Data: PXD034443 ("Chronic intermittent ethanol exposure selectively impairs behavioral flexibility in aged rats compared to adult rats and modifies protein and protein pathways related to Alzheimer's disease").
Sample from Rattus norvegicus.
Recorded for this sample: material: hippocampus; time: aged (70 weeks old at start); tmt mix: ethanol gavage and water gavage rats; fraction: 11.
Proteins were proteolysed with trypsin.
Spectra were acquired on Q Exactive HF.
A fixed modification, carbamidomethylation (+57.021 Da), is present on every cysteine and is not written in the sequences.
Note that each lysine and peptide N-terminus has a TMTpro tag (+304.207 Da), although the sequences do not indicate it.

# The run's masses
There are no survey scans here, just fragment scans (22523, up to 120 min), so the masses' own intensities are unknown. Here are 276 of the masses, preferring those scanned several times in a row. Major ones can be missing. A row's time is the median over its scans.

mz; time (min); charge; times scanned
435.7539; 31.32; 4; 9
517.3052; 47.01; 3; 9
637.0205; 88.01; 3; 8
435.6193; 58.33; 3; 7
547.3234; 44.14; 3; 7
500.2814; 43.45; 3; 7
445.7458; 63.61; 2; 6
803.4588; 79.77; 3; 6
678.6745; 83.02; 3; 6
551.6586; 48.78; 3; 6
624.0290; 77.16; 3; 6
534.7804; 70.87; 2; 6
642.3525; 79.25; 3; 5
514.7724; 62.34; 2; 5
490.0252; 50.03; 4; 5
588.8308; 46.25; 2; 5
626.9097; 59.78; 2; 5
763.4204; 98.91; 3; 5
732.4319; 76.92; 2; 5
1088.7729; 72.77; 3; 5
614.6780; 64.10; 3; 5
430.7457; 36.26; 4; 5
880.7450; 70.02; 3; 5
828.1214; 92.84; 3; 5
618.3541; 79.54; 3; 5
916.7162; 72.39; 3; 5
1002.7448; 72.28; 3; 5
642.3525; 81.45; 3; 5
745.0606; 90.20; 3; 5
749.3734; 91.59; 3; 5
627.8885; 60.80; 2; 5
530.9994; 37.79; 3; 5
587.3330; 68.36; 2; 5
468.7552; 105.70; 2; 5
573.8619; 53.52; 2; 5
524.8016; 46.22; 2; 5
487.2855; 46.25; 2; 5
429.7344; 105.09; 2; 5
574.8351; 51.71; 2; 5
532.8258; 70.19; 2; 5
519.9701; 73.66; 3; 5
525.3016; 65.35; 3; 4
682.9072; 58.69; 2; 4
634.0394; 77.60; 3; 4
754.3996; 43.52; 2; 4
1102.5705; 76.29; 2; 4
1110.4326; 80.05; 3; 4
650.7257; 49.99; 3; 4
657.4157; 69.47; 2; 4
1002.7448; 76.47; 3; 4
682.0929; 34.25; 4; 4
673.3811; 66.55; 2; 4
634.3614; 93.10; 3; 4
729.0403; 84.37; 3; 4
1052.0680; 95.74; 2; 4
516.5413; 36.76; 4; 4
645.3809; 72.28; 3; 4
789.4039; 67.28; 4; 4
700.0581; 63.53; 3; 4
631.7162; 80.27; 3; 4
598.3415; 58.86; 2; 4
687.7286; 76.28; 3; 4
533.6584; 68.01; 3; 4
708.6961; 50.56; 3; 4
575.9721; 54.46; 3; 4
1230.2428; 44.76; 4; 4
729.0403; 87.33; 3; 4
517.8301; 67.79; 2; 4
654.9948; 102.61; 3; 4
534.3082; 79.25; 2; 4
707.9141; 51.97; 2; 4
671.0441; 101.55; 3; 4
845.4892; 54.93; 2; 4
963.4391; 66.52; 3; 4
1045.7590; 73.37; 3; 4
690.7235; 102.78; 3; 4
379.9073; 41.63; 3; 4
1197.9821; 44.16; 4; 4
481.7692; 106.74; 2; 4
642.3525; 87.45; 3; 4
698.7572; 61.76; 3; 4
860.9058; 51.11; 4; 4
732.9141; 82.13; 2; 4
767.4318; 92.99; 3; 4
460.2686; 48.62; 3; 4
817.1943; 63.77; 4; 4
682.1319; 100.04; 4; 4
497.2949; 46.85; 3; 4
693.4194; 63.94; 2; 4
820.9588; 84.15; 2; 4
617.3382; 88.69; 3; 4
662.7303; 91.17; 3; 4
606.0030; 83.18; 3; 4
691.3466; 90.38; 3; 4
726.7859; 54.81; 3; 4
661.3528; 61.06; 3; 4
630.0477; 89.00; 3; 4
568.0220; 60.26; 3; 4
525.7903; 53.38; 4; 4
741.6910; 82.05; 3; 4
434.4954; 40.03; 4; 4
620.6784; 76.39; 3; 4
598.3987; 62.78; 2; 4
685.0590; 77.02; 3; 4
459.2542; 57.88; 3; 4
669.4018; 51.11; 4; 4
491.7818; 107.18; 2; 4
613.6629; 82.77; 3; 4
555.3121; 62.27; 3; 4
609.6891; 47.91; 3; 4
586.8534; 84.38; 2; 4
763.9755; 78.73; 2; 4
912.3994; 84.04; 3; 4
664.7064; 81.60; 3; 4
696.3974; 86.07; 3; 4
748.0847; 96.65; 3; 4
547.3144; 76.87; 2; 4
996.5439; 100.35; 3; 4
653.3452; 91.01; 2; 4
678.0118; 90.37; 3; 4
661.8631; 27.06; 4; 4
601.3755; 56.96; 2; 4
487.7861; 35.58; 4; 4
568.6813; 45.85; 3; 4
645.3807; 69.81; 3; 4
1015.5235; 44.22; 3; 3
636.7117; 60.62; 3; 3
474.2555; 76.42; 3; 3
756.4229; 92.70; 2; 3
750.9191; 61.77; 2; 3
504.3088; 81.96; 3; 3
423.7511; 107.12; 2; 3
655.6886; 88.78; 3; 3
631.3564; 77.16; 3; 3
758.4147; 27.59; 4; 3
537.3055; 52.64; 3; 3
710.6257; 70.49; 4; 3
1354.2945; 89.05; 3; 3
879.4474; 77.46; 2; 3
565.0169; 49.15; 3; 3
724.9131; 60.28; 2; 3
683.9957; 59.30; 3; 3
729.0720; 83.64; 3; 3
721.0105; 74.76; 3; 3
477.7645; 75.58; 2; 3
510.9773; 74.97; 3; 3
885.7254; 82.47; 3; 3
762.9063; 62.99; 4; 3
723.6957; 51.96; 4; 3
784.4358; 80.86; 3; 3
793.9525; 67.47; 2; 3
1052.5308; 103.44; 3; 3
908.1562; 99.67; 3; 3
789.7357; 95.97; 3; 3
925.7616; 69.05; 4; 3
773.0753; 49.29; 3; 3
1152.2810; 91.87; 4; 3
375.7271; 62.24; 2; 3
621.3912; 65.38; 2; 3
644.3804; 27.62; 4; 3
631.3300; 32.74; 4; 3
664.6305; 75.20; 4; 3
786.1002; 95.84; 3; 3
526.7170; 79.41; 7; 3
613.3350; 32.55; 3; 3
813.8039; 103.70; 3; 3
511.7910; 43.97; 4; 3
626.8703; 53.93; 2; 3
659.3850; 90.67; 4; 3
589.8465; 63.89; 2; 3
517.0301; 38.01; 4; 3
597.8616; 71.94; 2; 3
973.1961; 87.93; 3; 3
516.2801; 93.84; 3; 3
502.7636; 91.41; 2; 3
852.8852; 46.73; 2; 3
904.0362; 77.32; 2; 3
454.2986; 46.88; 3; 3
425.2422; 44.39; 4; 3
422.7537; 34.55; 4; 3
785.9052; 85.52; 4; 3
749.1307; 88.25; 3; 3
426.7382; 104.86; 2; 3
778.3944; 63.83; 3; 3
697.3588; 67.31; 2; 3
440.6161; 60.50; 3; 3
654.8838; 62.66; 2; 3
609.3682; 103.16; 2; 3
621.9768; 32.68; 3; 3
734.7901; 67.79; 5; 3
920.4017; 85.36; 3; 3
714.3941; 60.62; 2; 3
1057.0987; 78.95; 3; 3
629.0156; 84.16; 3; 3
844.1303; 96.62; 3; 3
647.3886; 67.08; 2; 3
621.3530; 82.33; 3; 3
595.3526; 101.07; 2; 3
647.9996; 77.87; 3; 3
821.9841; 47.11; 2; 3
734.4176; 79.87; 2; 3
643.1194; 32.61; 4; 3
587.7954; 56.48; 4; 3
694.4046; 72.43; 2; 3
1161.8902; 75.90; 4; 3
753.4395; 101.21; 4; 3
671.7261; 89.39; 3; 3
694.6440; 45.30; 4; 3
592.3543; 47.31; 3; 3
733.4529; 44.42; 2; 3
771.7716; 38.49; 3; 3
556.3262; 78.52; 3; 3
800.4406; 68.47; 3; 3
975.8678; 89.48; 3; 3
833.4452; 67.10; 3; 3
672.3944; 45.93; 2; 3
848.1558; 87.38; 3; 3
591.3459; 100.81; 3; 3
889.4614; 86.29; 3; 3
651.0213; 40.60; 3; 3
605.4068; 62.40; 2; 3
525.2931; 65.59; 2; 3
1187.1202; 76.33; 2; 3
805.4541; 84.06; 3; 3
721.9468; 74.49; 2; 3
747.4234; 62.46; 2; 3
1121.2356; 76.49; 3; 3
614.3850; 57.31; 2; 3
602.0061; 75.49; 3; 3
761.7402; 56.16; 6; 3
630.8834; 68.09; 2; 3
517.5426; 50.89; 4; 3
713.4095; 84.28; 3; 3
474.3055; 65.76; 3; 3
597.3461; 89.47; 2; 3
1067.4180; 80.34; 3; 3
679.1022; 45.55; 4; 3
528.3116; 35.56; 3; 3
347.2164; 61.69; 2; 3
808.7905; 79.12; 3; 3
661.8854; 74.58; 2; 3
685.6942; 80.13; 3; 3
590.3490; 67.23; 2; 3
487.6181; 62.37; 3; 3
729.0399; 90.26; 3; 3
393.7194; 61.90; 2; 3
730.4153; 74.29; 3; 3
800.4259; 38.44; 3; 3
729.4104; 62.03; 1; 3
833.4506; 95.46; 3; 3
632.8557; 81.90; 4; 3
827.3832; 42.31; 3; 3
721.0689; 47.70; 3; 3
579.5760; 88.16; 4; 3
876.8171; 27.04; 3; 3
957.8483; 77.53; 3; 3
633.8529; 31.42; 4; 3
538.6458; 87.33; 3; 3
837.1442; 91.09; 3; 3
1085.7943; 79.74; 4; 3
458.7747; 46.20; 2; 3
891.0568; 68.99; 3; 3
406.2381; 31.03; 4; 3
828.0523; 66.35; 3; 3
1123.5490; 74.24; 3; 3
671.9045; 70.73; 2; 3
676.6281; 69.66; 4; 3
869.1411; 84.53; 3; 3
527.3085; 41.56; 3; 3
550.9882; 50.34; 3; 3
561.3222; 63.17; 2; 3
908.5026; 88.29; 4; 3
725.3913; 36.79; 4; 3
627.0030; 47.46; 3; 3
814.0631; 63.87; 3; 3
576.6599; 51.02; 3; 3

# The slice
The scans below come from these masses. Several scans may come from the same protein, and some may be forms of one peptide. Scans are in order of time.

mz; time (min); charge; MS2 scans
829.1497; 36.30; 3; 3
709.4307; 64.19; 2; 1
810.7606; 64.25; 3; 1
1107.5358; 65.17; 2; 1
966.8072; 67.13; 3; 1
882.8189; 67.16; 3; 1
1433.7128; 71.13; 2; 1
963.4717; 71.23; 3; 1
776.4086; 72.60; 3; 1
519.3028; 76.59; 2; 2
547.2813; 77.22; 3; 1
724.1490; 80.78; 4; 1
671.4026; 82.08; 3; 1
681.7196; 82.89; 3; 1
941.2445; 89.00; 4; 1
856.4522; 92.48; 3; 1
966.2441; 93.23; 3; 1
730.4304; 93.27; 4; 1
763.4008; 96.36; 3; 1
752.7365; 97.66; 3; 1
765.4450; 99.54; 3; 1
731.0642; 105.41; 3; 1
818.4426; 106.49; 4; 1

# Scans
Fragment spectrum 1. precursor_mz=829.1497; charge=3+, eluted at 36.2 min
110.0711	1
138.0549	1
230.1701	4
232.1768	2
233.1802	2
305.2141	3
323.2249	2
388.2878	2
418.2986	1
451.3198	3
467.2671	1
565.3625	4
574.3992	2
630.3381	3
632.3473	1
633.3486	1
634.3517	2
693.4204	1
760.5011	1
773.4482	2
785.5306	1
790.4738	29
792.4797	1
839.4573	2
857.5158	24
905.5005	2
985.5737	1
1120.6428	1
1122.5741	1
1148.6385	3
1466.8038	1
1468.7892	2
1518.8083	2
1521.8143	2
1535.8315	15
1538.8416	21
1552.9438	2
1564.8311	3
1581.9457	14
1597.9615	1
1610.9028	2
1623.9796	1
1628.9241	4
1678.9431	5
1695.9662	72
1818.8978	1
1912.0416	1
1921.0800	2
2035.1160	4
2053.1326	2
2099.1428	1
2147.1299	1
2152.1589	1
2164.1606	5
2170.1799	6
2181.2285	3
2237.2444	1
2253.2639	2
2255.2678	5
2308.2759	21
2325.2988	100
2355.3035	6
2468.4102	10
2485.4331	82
Peaks accounted for: y(1) +K 451.3198 | y(2) +N 565.3625 | y(3) +Q 693.4204 | y(4) +P 790.4738 | y(5) +D 905.5005 | y(8) +QYK 1628.9241 | y(11) +PAD 1912.0416 | b(1) +I 418.2986 | b(2) +R 574.3992 | b(5) +PAD 857.5158 | b(6) +Q 985.5737 | b(7) +Y 1148.6385 | b(9) +KD 1695.9662 | b(11) +PQ 1921.0800 | b(12) +N 2035.1160 | y(4)-NH3 773.4482 | y(8)-H2O 1610.9028 | b(9)-NH3 1678.9431 | a(7) 1120.6428 | p 2485.4331 | internal DQYK 839.4573 | intact tag 305.2141
Best candidate: IRPADQYKDPQNK (99%)

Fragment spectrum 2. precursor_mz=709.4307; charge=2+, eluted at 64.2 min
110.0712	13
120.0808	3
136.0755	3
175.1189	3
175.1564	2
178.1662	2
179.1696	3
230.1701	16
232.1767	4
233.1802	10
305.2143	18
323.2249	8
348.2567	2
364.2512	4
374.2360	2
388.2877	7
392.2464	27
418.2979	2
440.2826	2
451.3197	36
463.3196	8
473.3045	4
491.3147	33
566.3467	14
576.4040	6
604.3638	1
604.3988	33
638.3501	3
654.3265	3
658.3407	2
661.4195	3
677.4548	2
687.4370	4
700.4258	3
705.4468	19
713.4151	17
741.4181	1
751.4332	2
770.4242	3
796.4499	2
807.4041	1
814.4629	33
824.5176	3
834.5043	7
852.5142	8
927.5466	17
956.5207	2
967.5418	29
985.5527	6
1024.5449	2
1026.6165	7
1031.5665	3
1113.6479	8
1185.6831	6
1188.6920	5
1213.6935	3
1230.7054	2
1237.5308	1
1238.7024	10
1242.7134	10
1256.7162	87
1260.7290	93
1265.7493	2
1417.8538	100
Peaks accounted for: y(1) +K 451.3197 | y(2) +D 566.3467 | y(3) +F 713.4151 | y(4) +T 814.4629 | y(5) +I 927.5466 | y(6) +V 1026.6165 | b(1) +S 392.2464 | b(2) +V 491.3147 | b(3) +I 604.3988 | b(4) +T 705.4468 | b(5) +F 852.5142 | b(6) +D 967.5418 | y(4)-H2O 796.4499 | b(2)-H2O 473.3045 | b(4)-H2O 687.4370 | b(5)-H2O 834.5043 | a(1) 364.2512 | a(2) 463.3196 | a(3) 576.4040 | a(4) 677.4548 | a(5) 824.5176 | p-H2O^2 700.4258 | p 1417.8538 | imm F 120.0808 | intact tag 305.2143
Best candidate: SVITFDK (99%)

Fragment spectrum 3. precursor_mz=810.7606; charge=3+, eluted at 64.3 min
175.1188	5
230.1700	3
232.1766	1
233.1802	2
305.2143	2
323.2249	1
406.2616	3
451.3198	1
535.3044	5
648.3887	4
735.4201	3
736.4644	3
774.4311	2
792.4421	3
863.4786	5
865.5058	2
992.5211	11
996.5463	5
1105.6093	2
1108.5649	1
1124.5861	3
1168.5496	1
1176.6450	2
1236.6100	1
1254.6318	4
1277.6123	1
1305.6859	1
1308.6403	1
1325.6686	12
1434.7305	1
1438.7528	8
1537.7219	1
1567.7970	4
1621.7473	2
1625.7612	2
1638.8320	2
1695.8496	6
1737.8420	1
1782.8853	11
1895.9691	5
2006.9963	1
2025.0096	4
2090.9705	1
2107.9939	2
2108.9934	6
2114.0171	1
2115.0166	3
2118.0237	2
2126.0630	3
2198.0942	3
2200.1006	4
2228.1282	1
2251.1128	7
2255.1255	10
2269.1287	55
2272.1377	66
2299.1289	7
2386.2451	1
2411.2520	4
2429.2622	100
Peaks accounted for: y(1) +R 175.1188 | y(3) +KE 736.4644 | y(4) +E 865.5058 | y(5) +M 996.5463 | y(7) +EE 1254.6318 | y(8) +A 1325.6686 | y(9) +I 1438.7528 | y(10) +E 1567.7970 | y(11) +A 1638.8320 | y(12) +G 1695.8496 | y(13) +S 1782.8853 | y(14) +I 1895.9691 | y(15) +E 2025.0096 | b(1) +T 406.2616 | b(2) +E 535.3044 | b(3) +I 648.3887 | b(4) +S 735.4201 | b(5) +G 792.4421 | b(6) +A 863.4786 | b(7) +E 992.5211 | b(8) +I 1105.6093 | b(9) +A 1176.6450 | b(10) +E 1305.6859 | b(11) +E 1434.7305 | y(6)-NH3 1108.5649 | y(7)-H2O 1236.6100 | y(8)-NH3 1308.6403 | y(15)-H2O 2006.9963 | b(5)-H2O 774.4311 | intact tag 305.2143
Best candidate: TEISGAEIAEEMEKER (99%)

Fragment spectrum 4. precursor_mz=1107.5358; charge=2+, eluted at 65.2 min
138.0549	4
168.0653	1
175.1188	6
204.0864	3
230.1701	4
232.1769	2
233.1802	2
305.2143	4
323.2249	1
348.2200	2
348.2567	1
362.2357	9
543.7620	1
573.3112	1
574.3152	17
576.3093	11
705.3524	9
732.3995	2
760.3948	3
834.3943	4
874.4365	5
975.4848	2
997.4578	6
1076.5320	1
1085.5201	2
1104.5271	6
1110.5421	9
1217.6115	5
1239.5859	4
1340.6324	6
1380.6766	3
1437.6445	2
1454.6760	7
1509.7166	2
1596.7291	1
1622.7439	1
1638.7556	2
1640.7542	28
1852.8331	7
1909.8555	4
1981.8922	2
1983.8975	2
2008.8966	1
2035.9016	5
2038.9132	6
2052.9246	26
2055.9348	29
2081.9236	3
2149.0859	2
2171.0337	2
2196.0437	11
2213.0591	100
Peaks accounted for: y(1) +R 175.1188 | y(6) 576.3093 | y(7) +E 705.3524 | y(8) +E 834.3943 | y(9) +Y 997.4578 | y(10) +L 1110.5421 | y(11) +E 1239.5859 | y(12) +T 1340.6324 | y(13) +N 1454.6760 | y(14) +W 1640.7542 | y(16) +PD 1852.8331 | b(1) +G 362.2357 | b(3) +PD 574.3152 | b(4) +W 760.3948 | b(5) +N 874.4365 | b(6) +T 975.4848 | b(7) +E 1104.5271 | b(8) +L 1217.6115 | b(9) +Y 1380.6766 | b(10) +E 1509.7166 | b(11) +E 1638.7556 | y(13)-NH3 1437.6445 | y(14)-H2O 1622.7439 | a(4) 732.3995 | a(7) 1076.5320 | intact tag 305.2143
Best candidate: GPDWNTELYEEGGSTVR (99%)

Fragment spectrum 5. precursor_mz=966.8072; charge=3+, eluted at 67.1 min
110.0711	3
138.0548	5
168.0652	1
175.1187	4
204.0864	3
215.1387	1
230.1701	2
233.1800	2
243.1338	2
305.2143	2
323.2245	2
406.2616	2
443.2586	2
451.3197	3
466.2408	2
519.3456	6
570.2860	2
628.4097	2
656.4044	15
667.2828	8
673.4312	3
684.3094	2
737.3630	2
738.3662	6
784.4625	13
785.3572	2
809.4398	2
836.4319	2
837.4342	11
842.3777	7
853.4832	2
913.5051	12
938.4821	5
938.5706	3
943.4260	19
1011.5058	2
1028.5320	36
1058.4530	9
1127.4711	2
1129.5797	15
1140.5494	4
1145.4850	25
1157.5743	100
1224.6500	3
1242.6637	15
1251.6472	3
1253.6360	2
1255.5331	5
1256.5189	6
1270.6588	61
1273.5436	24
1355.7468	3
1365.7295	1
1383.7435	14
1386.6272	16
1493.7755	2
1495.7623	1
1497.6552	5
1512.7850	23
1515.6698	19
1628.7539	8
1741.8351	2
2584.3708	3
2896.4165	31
Peaks accounted for: y(1) +R 175.1187 | y(3) +YQ 466.2408 | y(4) +W[Dioxidation] 684.3094 | y(5) +T 785.3572 | y(6) +G 842.3777 | y(7) +T 943.4260 | y(8) +D 1058.4530 | y(9) +S 1145.4850 | y(10) +Q 1273.5436 | y(11) +I 1386.6272 | y(12) +E 1515.6698 | y(13) +I 1628.7539 | y(14) +L 1741.8351 | b(1) +T 406.2616 | b(2) +I 519.3456 | b(3) +H 656.4044 | b(4) +Q 784.4625 | b(5) +E 913.5051 | b(6) +D 1028.5320 | b(7) +E 1157.5743 | b(8) +L 1270.6588 | b(9) +I 1383.7435 | b(10) +E 1512.7850 | y(4)-NH3 667.2828 | y(9)-H2O 1127.4711 | y(10)-H2O 1255.5331 | y(10)-NH3 1256.5189 | y(12)-H2O 1497.6552 | b(6)-NH3 1011.5058 | b(7)-NH3 1140.5494 | b(7)-H2O^2 570.2860 | b(8)-NH3 1253.6360 | b(9)-H2O 1365.7295 | b(10)-NH3 1495.7623 | a(3) 628.4097 | a(7) 1129.5797 | a(8) 1242.6637 | a(9) 1355.7468 | internal EL-CO 215.1387 | internal EL 243.1338 | imm H 110.0711 | intact tag 305.2143
Best candidate: TIHQEDELIEIQSDTGTW[Dioxidation]YQR (90%)

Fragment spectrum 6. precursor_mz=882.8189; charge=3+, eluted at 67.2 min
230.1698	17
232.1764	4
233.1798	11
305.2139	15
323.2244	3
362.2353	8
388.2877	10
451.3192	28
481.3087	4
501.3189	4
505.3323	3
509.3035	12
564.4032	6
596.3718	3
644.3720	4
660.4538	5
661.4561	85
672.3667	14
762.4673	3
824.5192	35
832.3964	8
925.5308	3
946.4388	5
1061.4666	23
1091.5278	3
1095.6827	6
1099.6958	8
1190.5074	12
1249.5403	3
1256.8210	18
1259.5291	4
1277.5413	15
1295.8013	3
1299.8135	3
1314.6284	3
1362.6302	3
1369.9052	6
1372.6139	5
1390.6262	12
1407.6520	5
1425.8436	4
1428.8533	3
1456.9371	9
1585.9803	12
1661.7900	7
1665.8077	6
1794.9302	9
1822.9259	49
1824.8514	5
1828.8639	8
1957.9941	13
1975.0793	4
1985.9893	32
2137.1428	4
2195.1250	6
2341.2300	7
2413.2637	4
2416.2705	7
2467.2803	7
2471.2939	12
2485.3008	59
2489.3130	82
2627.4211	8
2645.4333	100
Peaks accounted for: y(1) +K 451.3192 | y(2) +L 564.4032 | y(3) +P 661.4561 | y(4) +Y 824.5192 | y(5) +K 1256.8210 | y(6) +I 1369.9052 | y(7) +S 1456.9371 | y(8) +E 1585.9803 | y(11) +CND 1975.0793 | b(1) +G 362.2353 | b(2) +F 509.3035 | b(3) +Y 672.3667 | b(4) +C 832.3964 | b(5) +N 946.4388 | b(6) +D 1061.4666 | b(7) +E 1190.5074 | b(8) +S 1277.5413 | b(9) +I 1390.6262 | b(10) +K 1822.9259 | b(11) +Y 1985.9893 | b(8)-H2O 1259.5291 | b(9)-H2O 1372.6139 | a(2) 481.3087 | a(3) 644.3720 | a(8) 1249.5403 | a(9) 1362.6302 | a(10) 1794.9302 | a(11) 1957.9941 | internal KY 596.3718 | internal ESIK 762.4673 | intact tag 305.2139
Best candidate: GFYCNDESIKYPLK (99%)

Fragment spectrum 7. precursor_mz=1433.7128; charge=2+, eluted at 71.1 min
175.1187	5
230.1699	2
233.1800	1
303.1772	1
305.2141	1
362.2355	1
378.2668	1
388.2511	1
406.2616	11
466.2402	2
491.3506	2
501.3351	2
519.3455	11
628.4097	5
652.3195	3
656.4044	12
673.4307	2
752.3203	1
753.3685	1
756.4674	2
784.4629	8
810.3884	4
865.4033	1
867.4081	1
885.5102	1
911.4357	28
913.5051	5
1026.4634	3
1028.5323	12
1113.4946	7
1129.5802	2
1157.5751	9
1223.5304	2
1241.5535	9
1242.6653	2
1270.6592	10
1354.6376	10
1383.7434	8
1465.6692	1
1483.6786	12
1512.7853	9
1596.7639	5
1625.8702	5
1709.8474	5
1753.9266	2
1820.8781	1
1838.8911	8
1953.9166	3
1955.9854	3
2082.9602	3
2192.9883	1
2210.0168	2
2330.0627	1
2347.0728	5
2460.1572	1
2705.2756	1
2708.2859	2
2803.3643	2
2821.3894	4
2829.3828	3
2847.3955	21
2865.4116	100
Against scan 5, this peptide measures about 31.99 Da lighter. Shared peaks include scan 5's b(5), b(6), b(7), b(8), b(9), b(10), y(1) and y(3). Moved by the same mass: scan 5's y(4) to 652.3195, y(5) to 753.3685, y(6) to 810.3884, y(7) to 911.4357, y(8) to 1026.4634.
Peaks accounted for: y(1) +R 175.1187 | y(2) +Q 303.1772 | y(3) +Y 466.2402 | y(4) +W 652.3195 | y(5) +T 753.3685 | y(6) +G 810.3884 | y(7) +T 911.4357 | y(8) +D 1026.4634 | y(9) +S 1113.4946 | y(10) +Q 1241.5535 | y(11) +I 1354.6376 | y(12) +E 1483.6786 | y(13) +I 1596.7639 | y(14) +L 1709.8474 | y(15) +E 1838.8911 | y(16) +D 1953.9166 | y(17) +E 2082.9602 | b(1) +T 406.2616 | b(2) +I 519.3455 | b(3) +H 656.4044 | b(4) +Q 784.4629 | b(5) +E 913.5051 | b(6) +D 1028.5323 | b(7) +E 1157.5751 | b(8) +L 1270.6592 | b(9) +I 1383.7434 | b(10) +E 1512.7853 | b(11) +I 1625.8702 | b(12) +Q 1753.9266 | b(14) +SD 1955.9854 | y(12)-H2O 1465.6692 | y(15)-H2O 1820.8781 | y(18)-H2O 2192.9883 | y(19)-H2O 2330.0627 | b(2)-H2O 501.3351 | a(1) 378.2668 | a(2) 491.3506 | a(3) 628.4097 | a(4) 756.4674 | a(5) 885.5102 | a(7) 1129.5802 | a(8) 1242.6653 | intact tag 305.2141
Best candidate: TIHQEDELIEIQSDTGTWYQR (99%)

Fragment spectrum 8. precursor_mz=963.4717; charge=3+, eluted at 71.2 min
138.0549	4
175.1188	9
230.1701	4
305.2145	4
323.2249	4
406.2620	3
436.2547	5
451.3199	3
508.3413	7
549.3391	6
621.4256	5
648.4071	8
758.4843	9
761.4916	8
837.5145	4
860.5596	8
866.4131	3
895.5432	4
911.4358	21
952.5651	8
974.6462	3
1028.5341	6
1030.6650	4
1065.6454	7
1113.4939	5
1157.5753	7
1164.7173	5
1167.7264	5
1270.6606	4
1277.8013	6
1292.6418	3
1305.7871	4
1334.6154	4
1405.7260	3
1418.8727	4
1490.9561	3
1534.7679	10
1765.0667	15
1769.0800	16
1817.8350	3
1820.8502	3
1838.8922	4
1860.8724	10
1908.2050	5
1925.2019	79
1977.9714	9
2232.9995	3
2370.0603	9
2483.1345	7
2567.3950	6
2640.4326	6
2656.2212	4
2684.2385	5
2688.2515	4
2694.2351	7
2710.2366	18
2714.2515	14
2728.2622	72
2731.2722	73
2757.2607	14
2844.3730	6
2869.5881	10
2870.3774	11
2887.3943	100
Peaks accounted for: none
Best candidate: unassigned

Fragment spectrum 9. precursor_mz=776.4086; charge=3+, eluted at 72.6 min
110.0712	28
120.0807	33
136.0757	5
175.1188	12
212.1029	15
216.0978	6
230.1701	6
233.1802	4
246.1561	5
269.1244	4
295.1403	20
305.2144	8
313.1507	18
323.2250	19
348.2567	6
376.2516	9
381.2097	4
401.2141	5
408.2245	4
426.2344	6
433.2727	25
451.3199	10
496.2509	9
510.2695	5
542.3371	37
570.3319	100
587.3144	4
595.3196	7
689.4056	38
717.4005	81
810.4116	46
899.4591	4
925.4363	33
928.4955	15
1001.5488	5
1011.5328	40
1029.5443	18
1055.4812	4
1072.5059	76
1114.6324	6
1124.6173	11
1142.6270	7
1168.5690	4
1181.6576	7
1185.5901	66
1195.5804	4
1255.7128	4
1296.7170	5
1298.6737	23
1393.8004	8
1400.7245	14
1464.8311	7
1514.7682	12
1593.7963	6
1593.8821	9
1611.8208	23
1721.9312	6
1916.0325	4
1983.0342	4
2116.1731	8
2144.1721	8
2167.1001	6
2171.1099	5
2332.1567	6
Peaks accounted for: y(1) +R 175.1188 | y(4) +GTY 496.2509 | y(5) +V 595.3196 | y(7) +NT 810.4116 | y(8) +D 925.4363 | y(9) +F 1072.5059 | y(10) +L 1185.5901 | y(11) +L 1298.6737 | b(1) +A 376.2516 | b(2) +G 433.2727 | b(3) +H 570.3319 | b(4) +F 717.4005 | b(6) +PN 928.4955 | b(7) +T 1029.5443 | b(8) +L 1142.6270 | b(9) +L 1255.7128 | y(9)-NH3 1055.4812 | y(10)-NH3 1168.5690 | y(14)-NH3 1593.7963 | b(7)-H2O 1011.5328 | b(8)-H2O 1124.6173 | a(1) 348.2567 | a(3) 542.3371 | a(4) 689.4056 | a(7) 1001.5488 | a(8) 1114.6324 | internal PN 212.1029 | internal NT 216.0978 | internal PNT-H2O 295.1403 | internal PNT 313.1507 | internal PNTL 426.2344 | imm H 110.0712 | imm F 120.0807 | imm Y 136.0757 | intact tag 305.2144
Best candidate: AGHFPNTLLFDNTVGTYR (99%)

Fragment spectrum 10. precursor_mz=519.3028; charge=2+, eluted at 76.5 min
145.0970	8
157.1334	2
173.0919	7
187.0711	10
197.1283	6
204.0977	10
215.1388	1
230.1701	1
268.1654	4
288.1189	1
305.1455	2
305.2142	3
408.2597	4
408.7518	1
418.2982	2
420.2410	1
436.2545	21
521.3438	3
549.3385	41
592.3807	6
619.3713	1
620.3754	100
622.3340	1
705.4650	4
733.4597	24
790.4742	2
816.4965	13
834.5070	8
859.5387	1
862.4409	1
Peaks accounted for: y(2) +AN 204.0977 | y(3) +T 305.1455 | b(1) +M 436.2545 | b(2) +L 549.3385 | b(3) +A 620.3754 | b(4) +I 733.4597 | b(5) +T 834.5070 | y(2)-NH3 187.0711 | y(3)-NH3 288.1189 | b(5)-H2O 816.4965 | a(1) 408.2597 | a(2) 521.3438 | a(3) 592.3807 | a(4) 705.4650 | internal TA-CO 145.0970 | internal TA 173.0919 | internal IT-H2O 197.1283 | internal IT 215.1388 | intact tag 305.2142
Best candidate: MLAITAN (95%)

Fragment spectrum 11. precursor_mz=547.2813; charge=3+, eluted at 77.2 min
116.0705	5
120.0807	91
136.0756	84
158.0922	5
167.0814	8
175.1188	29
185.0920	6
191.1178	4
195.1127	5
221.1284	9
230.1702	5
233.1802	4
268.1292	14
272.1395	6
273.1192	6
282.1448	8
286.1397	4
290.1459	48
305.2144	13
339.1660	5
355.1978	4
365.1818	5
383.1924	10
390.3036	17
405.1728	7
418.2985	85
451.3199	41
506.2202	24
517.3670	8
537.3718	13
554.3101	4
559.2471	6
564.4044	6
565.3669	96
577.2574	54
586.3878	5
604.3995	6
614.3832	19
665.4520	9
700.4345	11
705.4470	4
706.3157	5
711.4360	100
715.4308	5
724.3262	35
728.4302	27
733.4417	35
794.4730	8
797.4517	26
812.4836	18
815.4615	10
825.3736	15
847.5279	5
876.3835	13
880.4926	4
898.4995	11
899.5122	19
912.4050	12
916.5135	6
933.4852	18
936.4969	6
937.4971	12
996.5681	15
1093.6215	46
Peaks accounted for: y(1) +R 175.1188 | y(2) +D 290.1459 | y(3) +D 405.1728 | y(4) +T 506.2202 | y(5) +A 577.2574 | y(6) +F 724.3262 | y(7) +T 825.3736 | y(8) +S 912.4050 | b(1) +L 418.2985 | b(2) +F 565.3669 | b(3) +Y 728.4302 | b(4) +S 815.4615 | b(5) +T 916.5135 | y(1)-NH3 158.0922 | y(2)-NH3 273.1192 | y(5)-H2O 559.2471 | y(6)-H2O 706.3157 | b(4)-H2O 797.4517 | b(5)-H2O 898.4995 | a(1) 390.3036 | a(2) 537.3718 | a(3) 700.4345 | imm F 120.0807 | imm Y 136.0756 | intact tag 305.2144
Best candidate: LFYSTFATDDR (99%)

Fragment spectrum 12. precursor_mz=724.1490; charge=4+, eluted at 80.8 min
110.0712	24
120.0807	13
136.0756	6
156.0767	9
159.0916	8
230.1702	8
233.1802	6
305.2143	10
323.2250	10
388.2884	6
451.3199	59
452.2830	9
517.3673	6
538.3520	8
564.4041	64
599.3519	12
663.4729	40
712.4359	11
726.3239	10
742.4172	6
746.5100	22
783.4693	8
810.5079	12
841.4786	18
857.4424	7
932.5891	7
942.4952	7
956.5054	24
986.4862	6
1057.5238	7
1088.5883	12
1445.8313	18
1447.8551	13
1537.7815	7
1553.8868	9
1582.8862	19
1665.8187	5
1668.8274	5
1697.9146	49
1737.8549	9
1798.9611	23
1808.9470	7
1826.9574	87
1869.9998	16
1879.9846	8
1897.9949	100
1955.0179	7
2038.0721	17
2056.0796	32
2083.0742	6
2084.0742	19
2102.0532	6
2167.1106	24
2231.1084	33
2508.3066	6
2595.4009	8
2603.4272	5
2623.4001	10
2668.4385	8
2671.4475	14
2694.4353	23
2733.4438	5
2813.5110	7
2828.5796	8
Peaks accounted for: y(1) +K 451.3199 | y(2) +L 564.4041 | y(3) +V 663.4729 | y(4) +M[Oxidation] 810.5079 | b(1) +F 452.2830 | b(2) +F 599.3519 | b(3) +L 712.4359 | b(4) +E 841.4786 | b(5) +N[Deamidated] 956.5054 | b(7) +GK 1445.8313 | b(8) +H 1582.8862 | b(9) +D 1697.9146 | b(10) +E 1826.9574 | b(11) +A 1897.9949 | b(12) +W 2084.0742 | b(13) +M[Oxidation] 2231.1084 | y(4)-CH4SO 746.5100 | y(5)-CH4SO 932.5891 | b(10)-H2O 1808.9470 | b(11)-H2O 1879.9846 | b(13)-CH4SO 2167.1106 | a(10) 1798.9611 | a(11) 1869.9998 | a(12) 2056.0796 | internal N[Deamidated]GKH 742.4172 | imm H 110.0712 | imm F 120.0807 | imm W 159.0916 | intact tag 305.2143
Best candidate: FFLEN[Deamidated]GKHDEAWM[Oxidation]VLK (98%)

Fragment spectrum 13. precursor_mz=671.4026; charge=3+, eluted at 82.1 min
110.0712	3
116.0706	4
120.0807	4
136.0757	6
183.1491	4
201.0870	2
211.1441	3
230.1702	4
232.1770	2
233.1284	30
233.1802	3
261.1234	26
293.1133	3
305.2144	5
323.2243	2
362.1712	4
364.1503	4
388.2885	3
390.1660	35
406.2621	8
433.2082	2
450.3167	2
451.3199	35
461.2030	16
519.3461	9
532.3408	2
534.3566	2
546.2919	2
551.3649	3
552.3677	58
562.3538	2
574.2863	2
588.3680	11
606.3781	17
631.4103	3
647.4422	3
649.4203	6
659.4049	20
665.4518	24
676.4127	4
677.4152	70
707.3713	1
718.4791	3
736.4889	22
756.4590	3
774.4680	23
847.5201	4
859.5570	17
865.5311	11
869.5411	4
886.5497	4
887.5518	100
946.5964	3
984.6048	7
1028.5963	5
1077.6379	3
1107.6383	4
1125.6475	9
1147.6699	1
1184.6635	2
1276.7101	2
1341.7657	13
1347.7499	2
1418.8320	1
Peaks accounted for: y(1) +K 451.3199 | y(2) +T 552.3677 | y(3) +L 665.4518 | y(4) +A 736.4889 | y(5) +E 865.5311 | y(6) +Y 1028.5963 | y(7) +P 1125.6475 | b(1) +T 406.2621 | b(2) +I 519.3461 | b(3) +S 606.3781 | b(4) +A 677.4152 | b(5) +P 774.4680 | b(6) +L 887.5518 | b(7) +P 984.6048 | b(8) +Y 1147.6699 | b(9) +E 1276.7101 | b(10) +A 1347.7499 | y(2)-H2O 534.3566 | y(3)-H2O 647.4422 | y(4)-H2O 718.4791 | y(5)-H2O 847.5201 | y(7)-H2O 1107.6383 | b(3)-H2O 588.3680 | b(4)-H2O 659.4049 | b(5)-H2O 756.4590 | b(6)-H2O 869.5411 | a(4) 649.4203 | a(6) 859.5570 | internal PL-CO 183.1491 | internal EA 201.0870 | internal PL 211.1441 | internal PY-CO 233.1284 | internal PY 261.1234 | internal YE 293.1133 | internal YEA 364.1503 | internal PYE 390.1660 | internal PYEA 461.2030 | internal PYEAL 574.2863 | imm Y 136.0757 | intact tag 305.2144
Best candidate: TISAPLPYEALTK (99%)

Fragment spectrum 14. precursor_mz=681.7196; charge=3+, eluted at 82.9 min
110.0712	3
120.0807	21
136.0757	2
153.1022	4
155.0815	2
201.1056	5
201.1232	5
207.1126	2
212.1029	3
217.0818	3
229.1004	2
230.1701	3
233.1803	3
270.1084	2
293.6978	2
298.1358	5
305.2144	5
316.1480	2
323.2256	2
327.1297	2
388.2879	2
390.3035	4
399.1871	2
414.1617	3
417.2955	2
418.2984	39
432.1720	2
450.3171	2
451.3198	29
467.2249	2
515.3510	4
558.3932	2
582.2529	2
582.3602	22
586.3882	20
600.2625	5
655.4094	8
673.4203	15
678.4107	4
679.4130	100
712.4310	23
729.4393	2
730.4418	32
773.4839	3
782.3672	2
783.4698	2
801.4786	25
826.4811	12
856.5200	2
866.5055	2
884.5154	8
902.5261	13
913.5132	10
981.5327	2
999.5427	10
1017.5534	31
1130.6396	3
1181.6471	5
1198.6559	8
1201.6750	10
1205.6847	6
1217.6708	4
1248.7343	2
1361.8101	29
Peaks accounted for: y(1) +K 451.3198 | y(2) +M 582.3602 | y(3) +P 679.4130 | y(4) +F 826.4811 | y(5) +S 913.5132 | b(1) +L 418.2984 | b(2) +P 515.3510 | b(3) +A 586.3882 | b(4) +S 673.4203 | b(5) +G 730.4418 | b(6) +A 801.4786 | b(7) +T 902.5261 | b(8) +D 1017.5534 | b(9) +I 1130.6396 | b(10) +S 1217.6708 | b(4)-H2O 655.4094 | b(5)-H2O 712.4310 | b(6)-H2O 783.4698 | b(7)-H2O 884.5154 | b(8)-H2O 999.5427 | a(1) 390.3035 | a(3) 558.3932 | a(6) 773.4839 | internal PM-CO 201.1056 | internal IS 201.1232 | internal TD 217.0818 | internal PM 229.1004 | internal DIS 316.1480 | imm F 120.0807 | intact tag 305.2144
Best candidate: LPASGATDISFPMK (99%)

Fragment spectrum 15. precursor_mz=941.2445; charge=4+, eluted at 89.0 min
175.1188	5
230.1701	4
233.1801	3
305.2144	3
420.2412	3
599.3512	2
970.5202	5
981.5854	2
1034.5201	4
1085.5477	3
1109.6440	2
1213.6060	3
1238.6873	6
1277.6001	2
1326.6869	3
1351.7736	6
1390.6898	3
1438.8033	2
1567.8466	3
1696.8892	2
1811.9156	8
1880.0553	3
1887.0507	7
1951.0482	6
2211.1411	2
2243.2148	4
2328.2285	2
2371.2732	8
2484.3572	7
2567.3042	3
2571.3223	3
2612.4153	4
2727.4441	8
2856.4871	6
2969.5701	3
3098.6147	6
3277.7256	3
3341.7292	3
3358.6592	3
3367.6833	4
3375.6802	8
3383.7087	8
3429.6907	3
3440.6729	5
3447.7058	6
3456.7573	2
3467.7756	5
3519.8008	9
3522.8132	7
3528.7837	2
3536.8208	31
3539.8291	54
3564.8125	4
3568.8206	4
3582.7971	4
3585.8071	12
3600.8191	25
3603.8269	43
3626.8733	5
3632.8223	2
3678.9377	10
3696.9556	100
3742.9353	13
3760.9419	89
Peaks accounted for: y(1) +R 175.1188 | y(8) 1034.5201 | y(10) +QD 1277.6001 | y(11) +L 1390.6898 | y(13) +KQ 1951.0482 | b(1) +D 420.2412 | b(3) +KE 981.5854 | b(4) +Q 1109.6440 | b(5) +E 1238.6873 | b(6) +L 1351.7736 | b(7) +S 1438.8033 | b(8) +E 1567.8466 | b(9) +E 1696.8892 | b(10) +D 1811.9156 | y(5)-CH4SO 599.3512 | y(8)-CH4SO 970.5202 | y(9)-CH4SO 1085.5477 | y(10)-CH4SO 1213.6060 | y(11)-CH4SO 1326.6869 | y(13)-CH4SO 1887.0507 | b(20)-H2O 3341.7292 | intact tag 305.2144
Best candidate: DKEQELSEEDKQLQDELEM[Oxidation]LVER (90%)

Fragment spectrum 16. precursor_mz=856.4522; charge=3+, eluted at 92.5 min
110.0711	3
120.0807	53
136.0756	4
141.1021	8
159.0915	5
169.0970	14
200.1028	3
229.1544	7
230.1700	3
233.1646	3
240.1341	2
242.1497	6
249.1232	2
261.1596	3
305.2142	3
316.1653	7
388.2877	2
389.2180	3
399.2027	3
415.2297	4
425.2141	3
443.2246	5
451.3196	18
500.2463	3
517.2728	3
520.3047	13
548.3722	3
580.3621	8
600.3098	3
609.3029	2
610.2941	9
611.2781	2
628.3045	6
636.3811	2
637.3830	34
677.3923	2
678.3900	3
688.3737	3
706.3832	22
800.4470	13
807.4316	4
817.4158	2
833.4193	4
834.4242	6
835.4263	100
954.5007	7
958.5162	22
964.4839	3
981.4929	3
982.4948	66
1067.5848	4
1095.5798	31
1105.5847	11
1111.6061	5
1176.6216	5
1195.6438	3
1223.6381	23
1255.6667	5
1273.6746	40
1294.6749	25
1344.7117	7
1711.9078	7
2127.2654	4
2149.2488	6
Peaks accounted for: y(1) +K 451.3196 | y(2) +E 580.3621 | y(3) +G 637.3830 | y(4) +Y 800.4470 | y(6) +TG 958.5162 | y(7) +F 1105.5847 | y(8) +A 1176.6216 | y(9) +P 1273.6746 | y(10) +A 1344.7117 | b(3) +GGT 520.3047 | b(4) +W 706.3832 | b(5) +E 835.4263 | b(6) +F 982.4948 | b(7) +L 1095.5798 | b(8) +Q 1223.6381 | b(9) +A 1294.6749 | y(9)-H2O 1255.6667 | b(4)-H2O 688.3737 | b(5)-H2O 817.4158 | b(6)-H2O 964.4839 | a(4) 678.3900 | a(5) 807.4316 | a(6) 954.5007 | a(7) 1067.5848 | a(8) 1195.6438 | internal AP-CO 141.1021 | internal AP 169.0970 | internal QA 200.1028 | internal FL-CO 233.1646 | internal APA 240.1341 | internal LQ 242.1497 | internal FT 249.1232 | internal FL 261.1596 | internal PAF 316.1653 | internal FLQ 389.2180 | imm F 120.0807 | imm Y 136.0756 | imm W 159.0915 | intact tag 305.2142
Best candidate: GGTWEFLQAPAFTGYGEK (99%)

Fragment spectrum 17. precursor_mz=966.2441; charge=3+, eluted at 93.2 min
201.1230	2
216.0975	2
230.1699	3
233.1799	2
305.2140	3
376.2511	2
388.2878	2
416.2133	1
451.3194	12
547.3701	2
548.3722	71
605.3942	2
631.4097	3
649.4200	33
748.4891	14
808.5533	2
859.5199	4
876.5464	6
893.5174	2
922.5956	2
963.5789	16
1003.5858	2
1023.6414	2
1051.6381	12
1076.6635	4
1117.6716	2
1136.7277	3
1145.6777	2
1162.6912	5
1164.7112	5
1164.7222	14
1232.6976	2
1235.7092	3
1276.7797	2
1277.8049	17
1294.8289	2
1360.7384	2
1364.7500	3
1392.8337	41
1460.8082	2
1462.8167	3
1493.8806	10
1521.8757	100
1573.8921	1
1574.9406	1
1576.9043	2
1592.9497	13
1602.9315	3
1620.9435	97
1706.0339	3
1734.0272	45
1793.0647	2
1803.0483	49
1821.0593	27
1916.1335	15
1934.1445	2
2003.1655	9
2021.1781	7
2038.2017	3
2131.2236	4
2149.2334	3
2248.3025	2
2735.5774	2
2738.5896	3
Peaks accounted for: y(1) +K 451.3194 | y(2) +P 548.3722 | y(3) +T 649.4200 | y(4) +V 748.4891 | y(5) +Q 876.5464 | y(6) +S 963.5789 | y(7) +L 1076.6635 | y(9) +IS 1276.7797 | b(1) +A 376.2511 | b(2) +K 808.5533 | b(3) +N 922.5956 | b(4) +E 1051.6381 | b(5) +I 1164.7222 | b(6) +L 1277.8049 | b(7) +D 1392.8337 | b(8) +E 1521.8757 | b(9) +V 1620.9435 | b(10) +I 1734.0272 | b(11) +S 1821.0593 | b(12) +L 1934.1445 | b(13) +S 2021.1781 | b(14) +Q 2149.2334 | b(15) +V 2248.3025 | y(3)-H2O 631.4097 | y(5)-NH3 859.5199 | y(8)-H2O 1145.6777 | b(9)-H2O 1602.9315 | b(11)-H2O 1803.0483 | b(12)-H2O 1916.1335 | b(13)-H2O 2003.1655 | b(14)-H2O 2131.2236 | a(4) 1023.6414 | a(5) 1136.7277 | a(8) 1493.8806 | a(9) 1592.9497 | a(10) 1706.0339 | a(11) 1793.0647 | internal IS 201.1230 | internal SQ 216.0975 | internal SLSQ 416.2133 | intact tag 305.2140
Best candidate: AKNEILDEVISLSQVTPK (99%)

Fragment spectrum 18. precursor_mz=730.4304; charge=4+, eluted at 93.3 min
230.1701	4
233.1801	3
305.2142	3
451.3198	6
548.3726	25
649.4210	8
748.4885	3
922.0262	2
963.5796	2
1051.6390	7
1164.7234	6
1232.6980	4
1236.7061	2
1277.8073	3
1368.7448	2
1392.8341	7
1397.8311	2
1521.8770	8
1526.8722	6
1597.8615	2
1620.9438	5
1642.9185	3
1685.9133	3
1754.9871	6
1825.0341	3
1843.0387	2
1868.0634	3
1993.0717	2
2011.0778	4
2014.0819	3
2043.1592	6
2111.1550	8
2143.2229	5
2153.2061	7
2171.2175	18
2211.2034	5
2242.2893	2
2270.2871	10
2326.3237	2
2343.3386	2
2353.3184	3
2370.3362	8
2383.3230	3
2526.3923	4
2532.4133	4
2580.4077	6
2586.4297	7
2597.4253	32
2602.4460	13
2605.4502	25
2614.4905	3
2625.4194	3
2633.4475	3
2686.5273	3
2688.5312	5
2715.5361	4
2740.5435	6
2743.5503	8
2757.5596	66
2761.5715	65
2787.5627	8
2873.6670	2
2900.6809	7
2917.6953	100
Peaks accounted for: none
Best candidate: no peptide assigned

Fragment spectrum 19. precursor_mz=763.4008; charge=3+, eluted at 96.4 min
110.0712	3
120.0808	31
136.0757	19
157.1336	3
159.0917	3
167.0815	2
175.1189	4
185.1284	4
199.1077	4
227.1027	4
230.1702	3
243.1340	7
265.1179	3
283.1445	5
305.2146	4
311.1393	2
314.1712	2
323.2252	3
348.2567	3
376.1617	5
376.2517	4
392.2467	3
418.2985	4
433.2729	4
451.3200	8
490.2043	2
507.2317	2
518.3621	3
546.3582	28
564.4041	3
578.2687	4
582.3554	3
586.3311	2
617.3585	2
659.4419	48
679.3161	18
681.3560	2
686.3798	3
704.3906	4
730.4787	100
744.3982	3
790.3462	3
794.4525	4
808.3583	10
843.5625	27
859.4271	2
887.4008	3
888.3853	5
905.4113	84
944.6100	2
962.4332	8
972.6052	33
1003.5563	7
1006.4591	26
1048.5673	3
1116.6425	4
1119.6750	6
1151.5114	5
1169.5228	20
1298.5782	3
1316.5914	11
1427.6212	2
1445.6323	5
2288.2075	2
Peaks accounted for: y(1) +R 175.1189 | y(3) +NW[Dioxidation] 507.2317 | y(4) +A 578.2687 | y(5) +T 679.3161 | y(6) +E 808.3583 | y(7) +P 905.4113 | y(8) +T 1006.4591 | y(9) +Y 1169.5228 | y(10) +F 1316.5914 | y(11) +E 1445.6323 | b(1) +A 376.2517 | b(2) +G 433.2729 | b(3) +L 546.3582 | b(4) +L 659.4419 | b(5) +A 730.4787 | b(6) +L 843.5625 | b(7) +E 972.6052 | b(8) +F 1119.6750 | y(2)-NH3 376.1617 | y(3)-NH3 490.2043 | y(6)-H2O 790.3462 | y(7)-H2O 887.4008 | y(7)-NH3 888.3853 | y(9)-H2O 1151.5114 | y(10)-H2O 1298.5782 | y(11)-H2O 1427.6212 | a(1) 348.2567 | a(3) 518.3621 | a(7) 944.6100 | internal LA-CO 157.1336 | internal LA 185.1284 | internal TP 199.1077 | internal PE 227.1027 | internal LE 243.1340 | internal YT 265.1179 | internal FY-CO 283.1445 | internal FY 311.1393 | internal ALE 314.1712 | imm F 120.0808 | imm Y 136.0757 | imm W 159.0917 | intact tag 305.2146
Best candidate: AGLLALEFYTPETANW[Dioxidation]R (90%)

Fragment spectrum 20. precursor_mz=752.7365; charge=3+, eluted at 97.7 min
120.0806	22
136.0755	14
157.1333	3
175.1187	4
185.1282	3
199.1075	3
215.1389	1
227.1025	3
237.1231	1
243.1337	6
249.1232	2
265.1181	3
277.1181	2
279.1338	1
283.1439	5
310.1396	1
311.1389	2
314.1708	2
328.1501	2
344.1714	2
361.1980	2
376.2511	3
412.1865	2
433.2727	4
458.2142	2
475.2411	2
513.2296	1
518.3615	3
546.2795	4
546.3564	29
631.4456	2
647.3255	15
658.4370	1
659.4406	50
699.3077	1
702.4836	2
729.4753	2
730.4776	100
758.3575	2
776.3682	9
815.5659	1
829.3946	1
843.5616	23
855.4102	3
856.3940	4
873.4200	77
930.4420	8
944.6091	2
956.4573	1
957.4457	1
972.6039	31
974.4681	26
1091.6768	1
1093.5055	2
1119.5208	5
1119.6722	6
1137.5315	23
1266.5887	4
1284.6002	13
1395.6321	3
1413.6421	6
Compared with scan 19, this peptide measures about 31.99 Da lighter. Shared peaks include scan 19's b(2), b(3), b(4), b(5), b(6), b(7), b(8) and y(1). Moved by the same mass: that scan's y(3) to 475.2411, y(4) to 546.2795, y(5) to 647.3255, y(6) to 776.3682, y(7) to 873.4200.
Peaks accounted for: y(1) +R 175.1187 | y(2) +W 361.1980 | y(3) +N 475.2411 | y(4) +A 546.2795 | y(5) +T 647.3255 | y(6) +E 776.3682 | y(7) +P 873.4200 | y(8) +T 974.4681 | y(9) +Y 1137.5315 | y(10) +F 1284.6002 | y(11) +E 1413.6421 | b(1) +A 376.2511 | b(2) +G 433.2727 | b(3) +L 546.3564 | b(4) +L 659.4406 | b(5) +A 730.4776 | b(6) +L 843.5616 | b(7) +E 972.6039 | b(8) +F 1119.6722 | y(2)-NH3 344.1714 | y(3)-NH3 458.2142 | y(6)-H2O 758.3575 | y(7)-H2O 855.4102 | y(7)-NH3 856.3940 | y(8)-H2O 956.4573 | y(8)-NH3 957.4457 | y(9)-H2O 1119.5208 | y(10)-H2O 1266.5887 | y(11)-H2O 1395.6321 | a(3) 518.3615 | a(4) 631.4456 | a(5) 702.4836 | a(6) 815.5659 | a(7) 944.6091 | a(8) 1091.6768 | internal LA-CO 157.1333 | internal LA 185.1282 | internal TP 199.1075 | internal LE-CO 215.1389 | internal PE 227.1025 | internal YT-CO 237.1231 | internal LE 243.1337 | internal EF-CO 249.1232 | internal YT 265.1181 | internal EF 277.1181 | internal FY-CO 283.1439 | internal TPE-H2O 310.1396 | internal FY 311.1389 | internal ALE 314.1708 | internal TPE 328.1501 | internal FYT 412.1865 | internal PETAN 513.2296 | internal PETANW 699.3077 | imm F 120.0806 | imm Y 136.0755
Best candidate: AGLLALEFYTPETANWR (99%)

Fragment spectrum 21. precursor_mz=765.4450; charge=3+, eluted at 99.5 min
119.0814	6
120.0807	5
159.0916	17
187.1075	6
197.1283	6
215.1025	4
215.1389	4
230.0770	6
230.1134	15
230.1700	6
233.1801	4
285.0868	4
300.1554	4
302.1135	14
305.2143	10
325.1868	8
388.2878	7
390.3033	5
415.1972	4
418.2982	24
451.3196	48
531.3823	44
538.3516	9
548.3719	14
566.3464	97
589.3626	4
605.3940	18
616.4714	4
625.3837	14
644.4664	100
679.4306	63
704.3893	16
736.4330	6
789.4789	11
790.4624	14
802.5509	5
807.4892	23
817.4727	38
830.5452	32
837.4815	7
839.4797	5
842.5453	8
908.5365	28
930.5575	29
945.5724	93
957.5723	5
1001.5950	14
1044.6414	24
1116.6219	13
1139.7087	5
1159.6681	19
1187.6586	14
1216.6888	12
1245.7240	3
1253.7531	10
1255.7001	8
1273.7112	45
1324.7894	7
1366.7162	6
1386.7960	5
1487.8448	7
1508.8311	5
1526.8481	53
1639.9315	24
Peaks accounted for: y(1) +K 451.3196 | y(2) +D 566.3464 | y(3) +I 679.4306 | y(4) +Q 807.4892 | y(5) +T 908.5365 | b(1) +I 418.2982 | b(2) +L 531.3823 | b(3) +L 644.4664 | b(4) +W 830.5452 | b(5) +D 945.5724 | b(6) +V 1044.6414 | b(7) +D 1159.6681 | b(8) +G 1216.6888 | b(9) +G 1273.7112 | b(10) +L 1386.7960 | b(11) +T 1487.8448 | y(4)-H2O 789.4789 | y(4)-NH3 790.4624 | b(9)-H2O 1255.7001 | a(1) 390.3033 | a(3) 616.4714 | a(4) 802.5509 | a(9) 1245.7240 | internal DV-CO 187.1075 | internal LT-H2O 197.1283 | internal DV 215.1025 | internal LT 215.1389 | internal DGG 230.0770 | internal TQ 230.1134 | internal WD 302.1135 | internal LWD 415.1972 | imm W 159.0916 | intact tag 305.2143
Best candidate: ILLWDVDGGLTQIDK (99%)

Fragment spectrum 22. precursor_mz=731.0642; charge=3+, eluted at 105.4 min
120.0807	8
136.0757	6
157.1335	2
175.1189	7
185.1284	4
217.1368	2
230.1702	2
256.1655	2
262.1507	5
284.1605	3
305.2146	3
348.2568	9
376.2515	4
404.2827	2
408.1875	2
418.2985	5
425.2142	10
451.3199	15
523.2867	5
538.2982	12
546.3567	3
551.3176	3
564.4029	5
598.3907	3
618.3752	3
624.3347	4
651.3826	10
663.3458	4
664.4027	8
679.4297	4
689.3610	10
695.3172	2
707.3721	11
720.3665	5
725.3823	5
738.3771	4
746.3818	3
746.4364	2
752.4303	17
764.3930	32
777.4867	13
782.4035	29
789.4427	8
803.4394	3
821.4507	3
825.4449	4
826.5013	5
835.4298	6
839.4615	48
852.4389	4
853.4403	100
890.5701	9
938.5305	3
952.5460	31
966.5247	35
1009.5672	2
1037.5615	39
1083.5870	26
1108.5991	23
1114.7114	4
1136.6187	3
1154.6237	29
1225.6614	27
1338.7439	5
Peaks accounted for: y(1) +R 175.1189 | y(2) +S 262.1507 | y(3) +Y 425.2142 | y(4) +L 538.2982 | y(5) +I 651.3826 | y(6) +T 752.4303 | y(7) +S 839.4615 | y(8) +L 952.5460 | y(9) +M 1083.5870 | y(10) +A 1154.6237 | y(11) +A 1225.6614 | y(12) +I 1338.7439 | b(1) +A 376.2515 | b(2) +M[Oxidation] 523.2867 | b(3) +T 624.3347 | b(4) +T 725.3823 | b(5) +G 782.4035 | b(6) +A 853.4403 | b(7) +I 966.5247 | b(8) +A 1037.5615 | b(9) +A 1108.5991 | y(3)-NH3 408.1875 | y(7)-H2O 821.4507 | y(10)-H2O 1136.6187 | b(4)-H2O 707.3721 | b(5)-H2O 764.3930 | b(6)-CH4SO 789.4427 | b(6)-H2O 835.4298 | a(1) 348.2568 | a(6) 825.4449 | a(7) 938.5305 | a(8) 1009.5672 | internal AI-CO 157.1335 | internal AI 185.1284 | internal AIA 256.1655 | imm Y 136.0757 | intact tag 305.2146
Best candidate: AM[Oxidation]TTGAIAAMLSTILYSR (99%)

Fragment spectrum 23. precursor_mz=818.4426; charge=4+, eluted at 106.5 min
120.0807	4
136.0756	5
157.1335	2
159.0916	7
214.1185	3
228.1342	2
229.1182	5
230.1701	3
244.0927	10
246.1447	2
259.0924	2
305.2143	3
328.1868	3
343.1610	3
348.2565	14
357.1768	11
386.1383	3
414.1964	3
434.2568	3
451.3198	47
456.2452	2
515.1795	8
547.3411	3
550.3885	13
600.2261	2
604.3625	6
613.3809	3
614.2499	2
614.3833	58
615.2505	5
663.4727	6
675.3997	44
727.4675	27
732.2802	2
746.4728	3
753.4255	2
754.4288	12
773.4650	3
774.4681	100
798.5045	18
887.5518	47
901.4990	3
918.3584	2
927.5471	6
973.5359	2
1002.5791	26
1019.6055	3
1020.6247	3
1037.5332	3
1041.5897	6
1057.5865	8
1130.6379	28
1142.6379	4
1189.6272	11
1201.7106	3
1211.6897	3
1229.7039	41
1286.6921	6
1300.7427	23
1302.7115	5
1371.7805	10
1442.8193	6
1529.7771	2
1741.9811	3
Peaks accounted for: y(1) +K 451.3198 | y(2) +Y 614.3833 | y(3) +L 727.4675 | y(4) +A 798.5045 | y(5) +E 927.5471 | y(6) +N 1041.5897 | y(7) +T 1142.6379 | y(9) +GS 1286.6921 | y(11) +DQ 1529.7771 | b(1) +E 434.2568 | b(2) +L 547.3411 | b(3) +G 604.3625 | b(4) +A 675.3997 | b(5) +V 774.4681 | b(6) +I 887.5518 | b(7) +D 1002.5791 | b(8) +Q 1130.6379 | b(9) +V 1229.7039 | b(10) +A 1300.7427 | b(11) +A 1371.7805 | b(12) +A 1442.8193 | b(14) +LW 1741.9811 | b(9)-H2O 1211.6897 | a(5) 746.4728 | a(9) 1201.7106 | internal AAA 214.1185 | internal QV 228.1342 | internal ID 229.1182 | internal DQ 244.0927 | internal VID 328.1868 | internal DQV 343.1610 | internal IDQ 357.1768 | internal DQVA 414.1964 | internal VIDQ 456.2452 | imm Y 136.0756 | imm W 159.0916 | intact tag 305.2143
Best candidate: ELGAVIDQVAAALWDQGSTNEALYK (99%)

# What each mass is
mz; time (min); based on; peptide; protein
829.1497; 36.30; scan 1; IRPADQYKDPQNK; Myo6
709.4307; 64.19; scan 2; SVITFDK; Sorl1
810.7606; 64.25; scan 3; TEISGAEIAEEMEKER; Asap2
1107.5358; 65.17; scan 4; GPDWNTELYEEGGSTVR; Phka1
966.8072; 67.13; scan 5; TIHQEDELIEIQSDTGTW[Dioxidation]YQR; Sv2a
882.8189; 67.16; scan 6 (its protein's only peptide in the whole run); GFYCNDESIKYPLK; Plpp3 (rests on one peptide)
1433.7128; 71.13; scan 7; TIHQEDELIEIQSDTGTWYQR; Sv2a
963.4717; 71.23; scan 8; unknown; -
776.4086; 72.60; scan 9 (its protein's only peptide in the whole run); AGHFPNTLLFDNTVGTYR; Tmem223 (rests on one peptide)
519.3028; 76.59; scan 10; MLAITAN; Opa1
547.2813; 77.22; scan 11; LFYSTFATDDR; Echs1
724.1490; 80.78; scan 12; FFLEN[Deamidated]GKHDEAWM[Oxidation]VLK; Sv2a
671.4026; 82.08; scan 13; TISAPLPYEALTK; Phka1
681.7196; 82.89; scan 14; LPASGATDISFPMK; Adgrb1
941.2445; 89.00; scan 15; DKEQELSEEDKQLQDELEM[Oxidation]LVER; Psmd2
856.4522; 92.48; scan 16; GGTWEFLQAPAFTGYGEK; Sorl1
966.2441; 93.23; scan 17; AKNEILDEVISLSQVTPK; Opa1
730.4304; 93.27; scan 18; unknown; -
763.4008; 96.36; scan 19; AGLLALEFYTPETANW[Dioxidation]R; Dpp3
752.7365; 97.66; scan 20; AGLLALEFYTPETANWR; Dpp3
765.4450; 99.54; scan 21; ILLWDVDGGLTQIDK; Psmd2
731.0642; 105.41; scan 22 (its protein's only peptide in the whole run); AM[Oxidation]TTGAIAAMLSTILYSR; Psmb1 (rests on one peptide)
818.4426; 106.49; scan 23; ELGAVIDQVAAALWDQGSTNEALYK; Atl1

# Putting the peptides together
- Scans 2 and 16: 2 peptides of Sortilin-related receptor (Sorl1, P0DSP1). These scans cover residues 440-464 of its 2215 residues.
- Scans 4 and 13: 2 peptides of Phosphorylase b kinase regulatory subunit (Phka1, A0A096MJF7). These scans cover residues 792-808 and 867-879 of its 1241 residues.
- Scans 5, 7 and 12: 2 peptides of Synaptic vesicle glycoprotein 2A (Sv2a, Q02563). These scans cover residues 360-375 and 399-419 of its 742 residues.
- Scans 10 and 17: 2 peptides of Dynamin-like GTPase OPA1, mitochondrial (Opa1, Q2TA68). These scans cover residues 597-614 and 886-892 of its 960 residues.
- Scans 15 and 21: 2 peptides of 26S proteasome non-ATPase regulatory subunit 2 (Psmd2, Q4FZT9). These scans cover residues 40-62 and 417-431 of its 908 residues.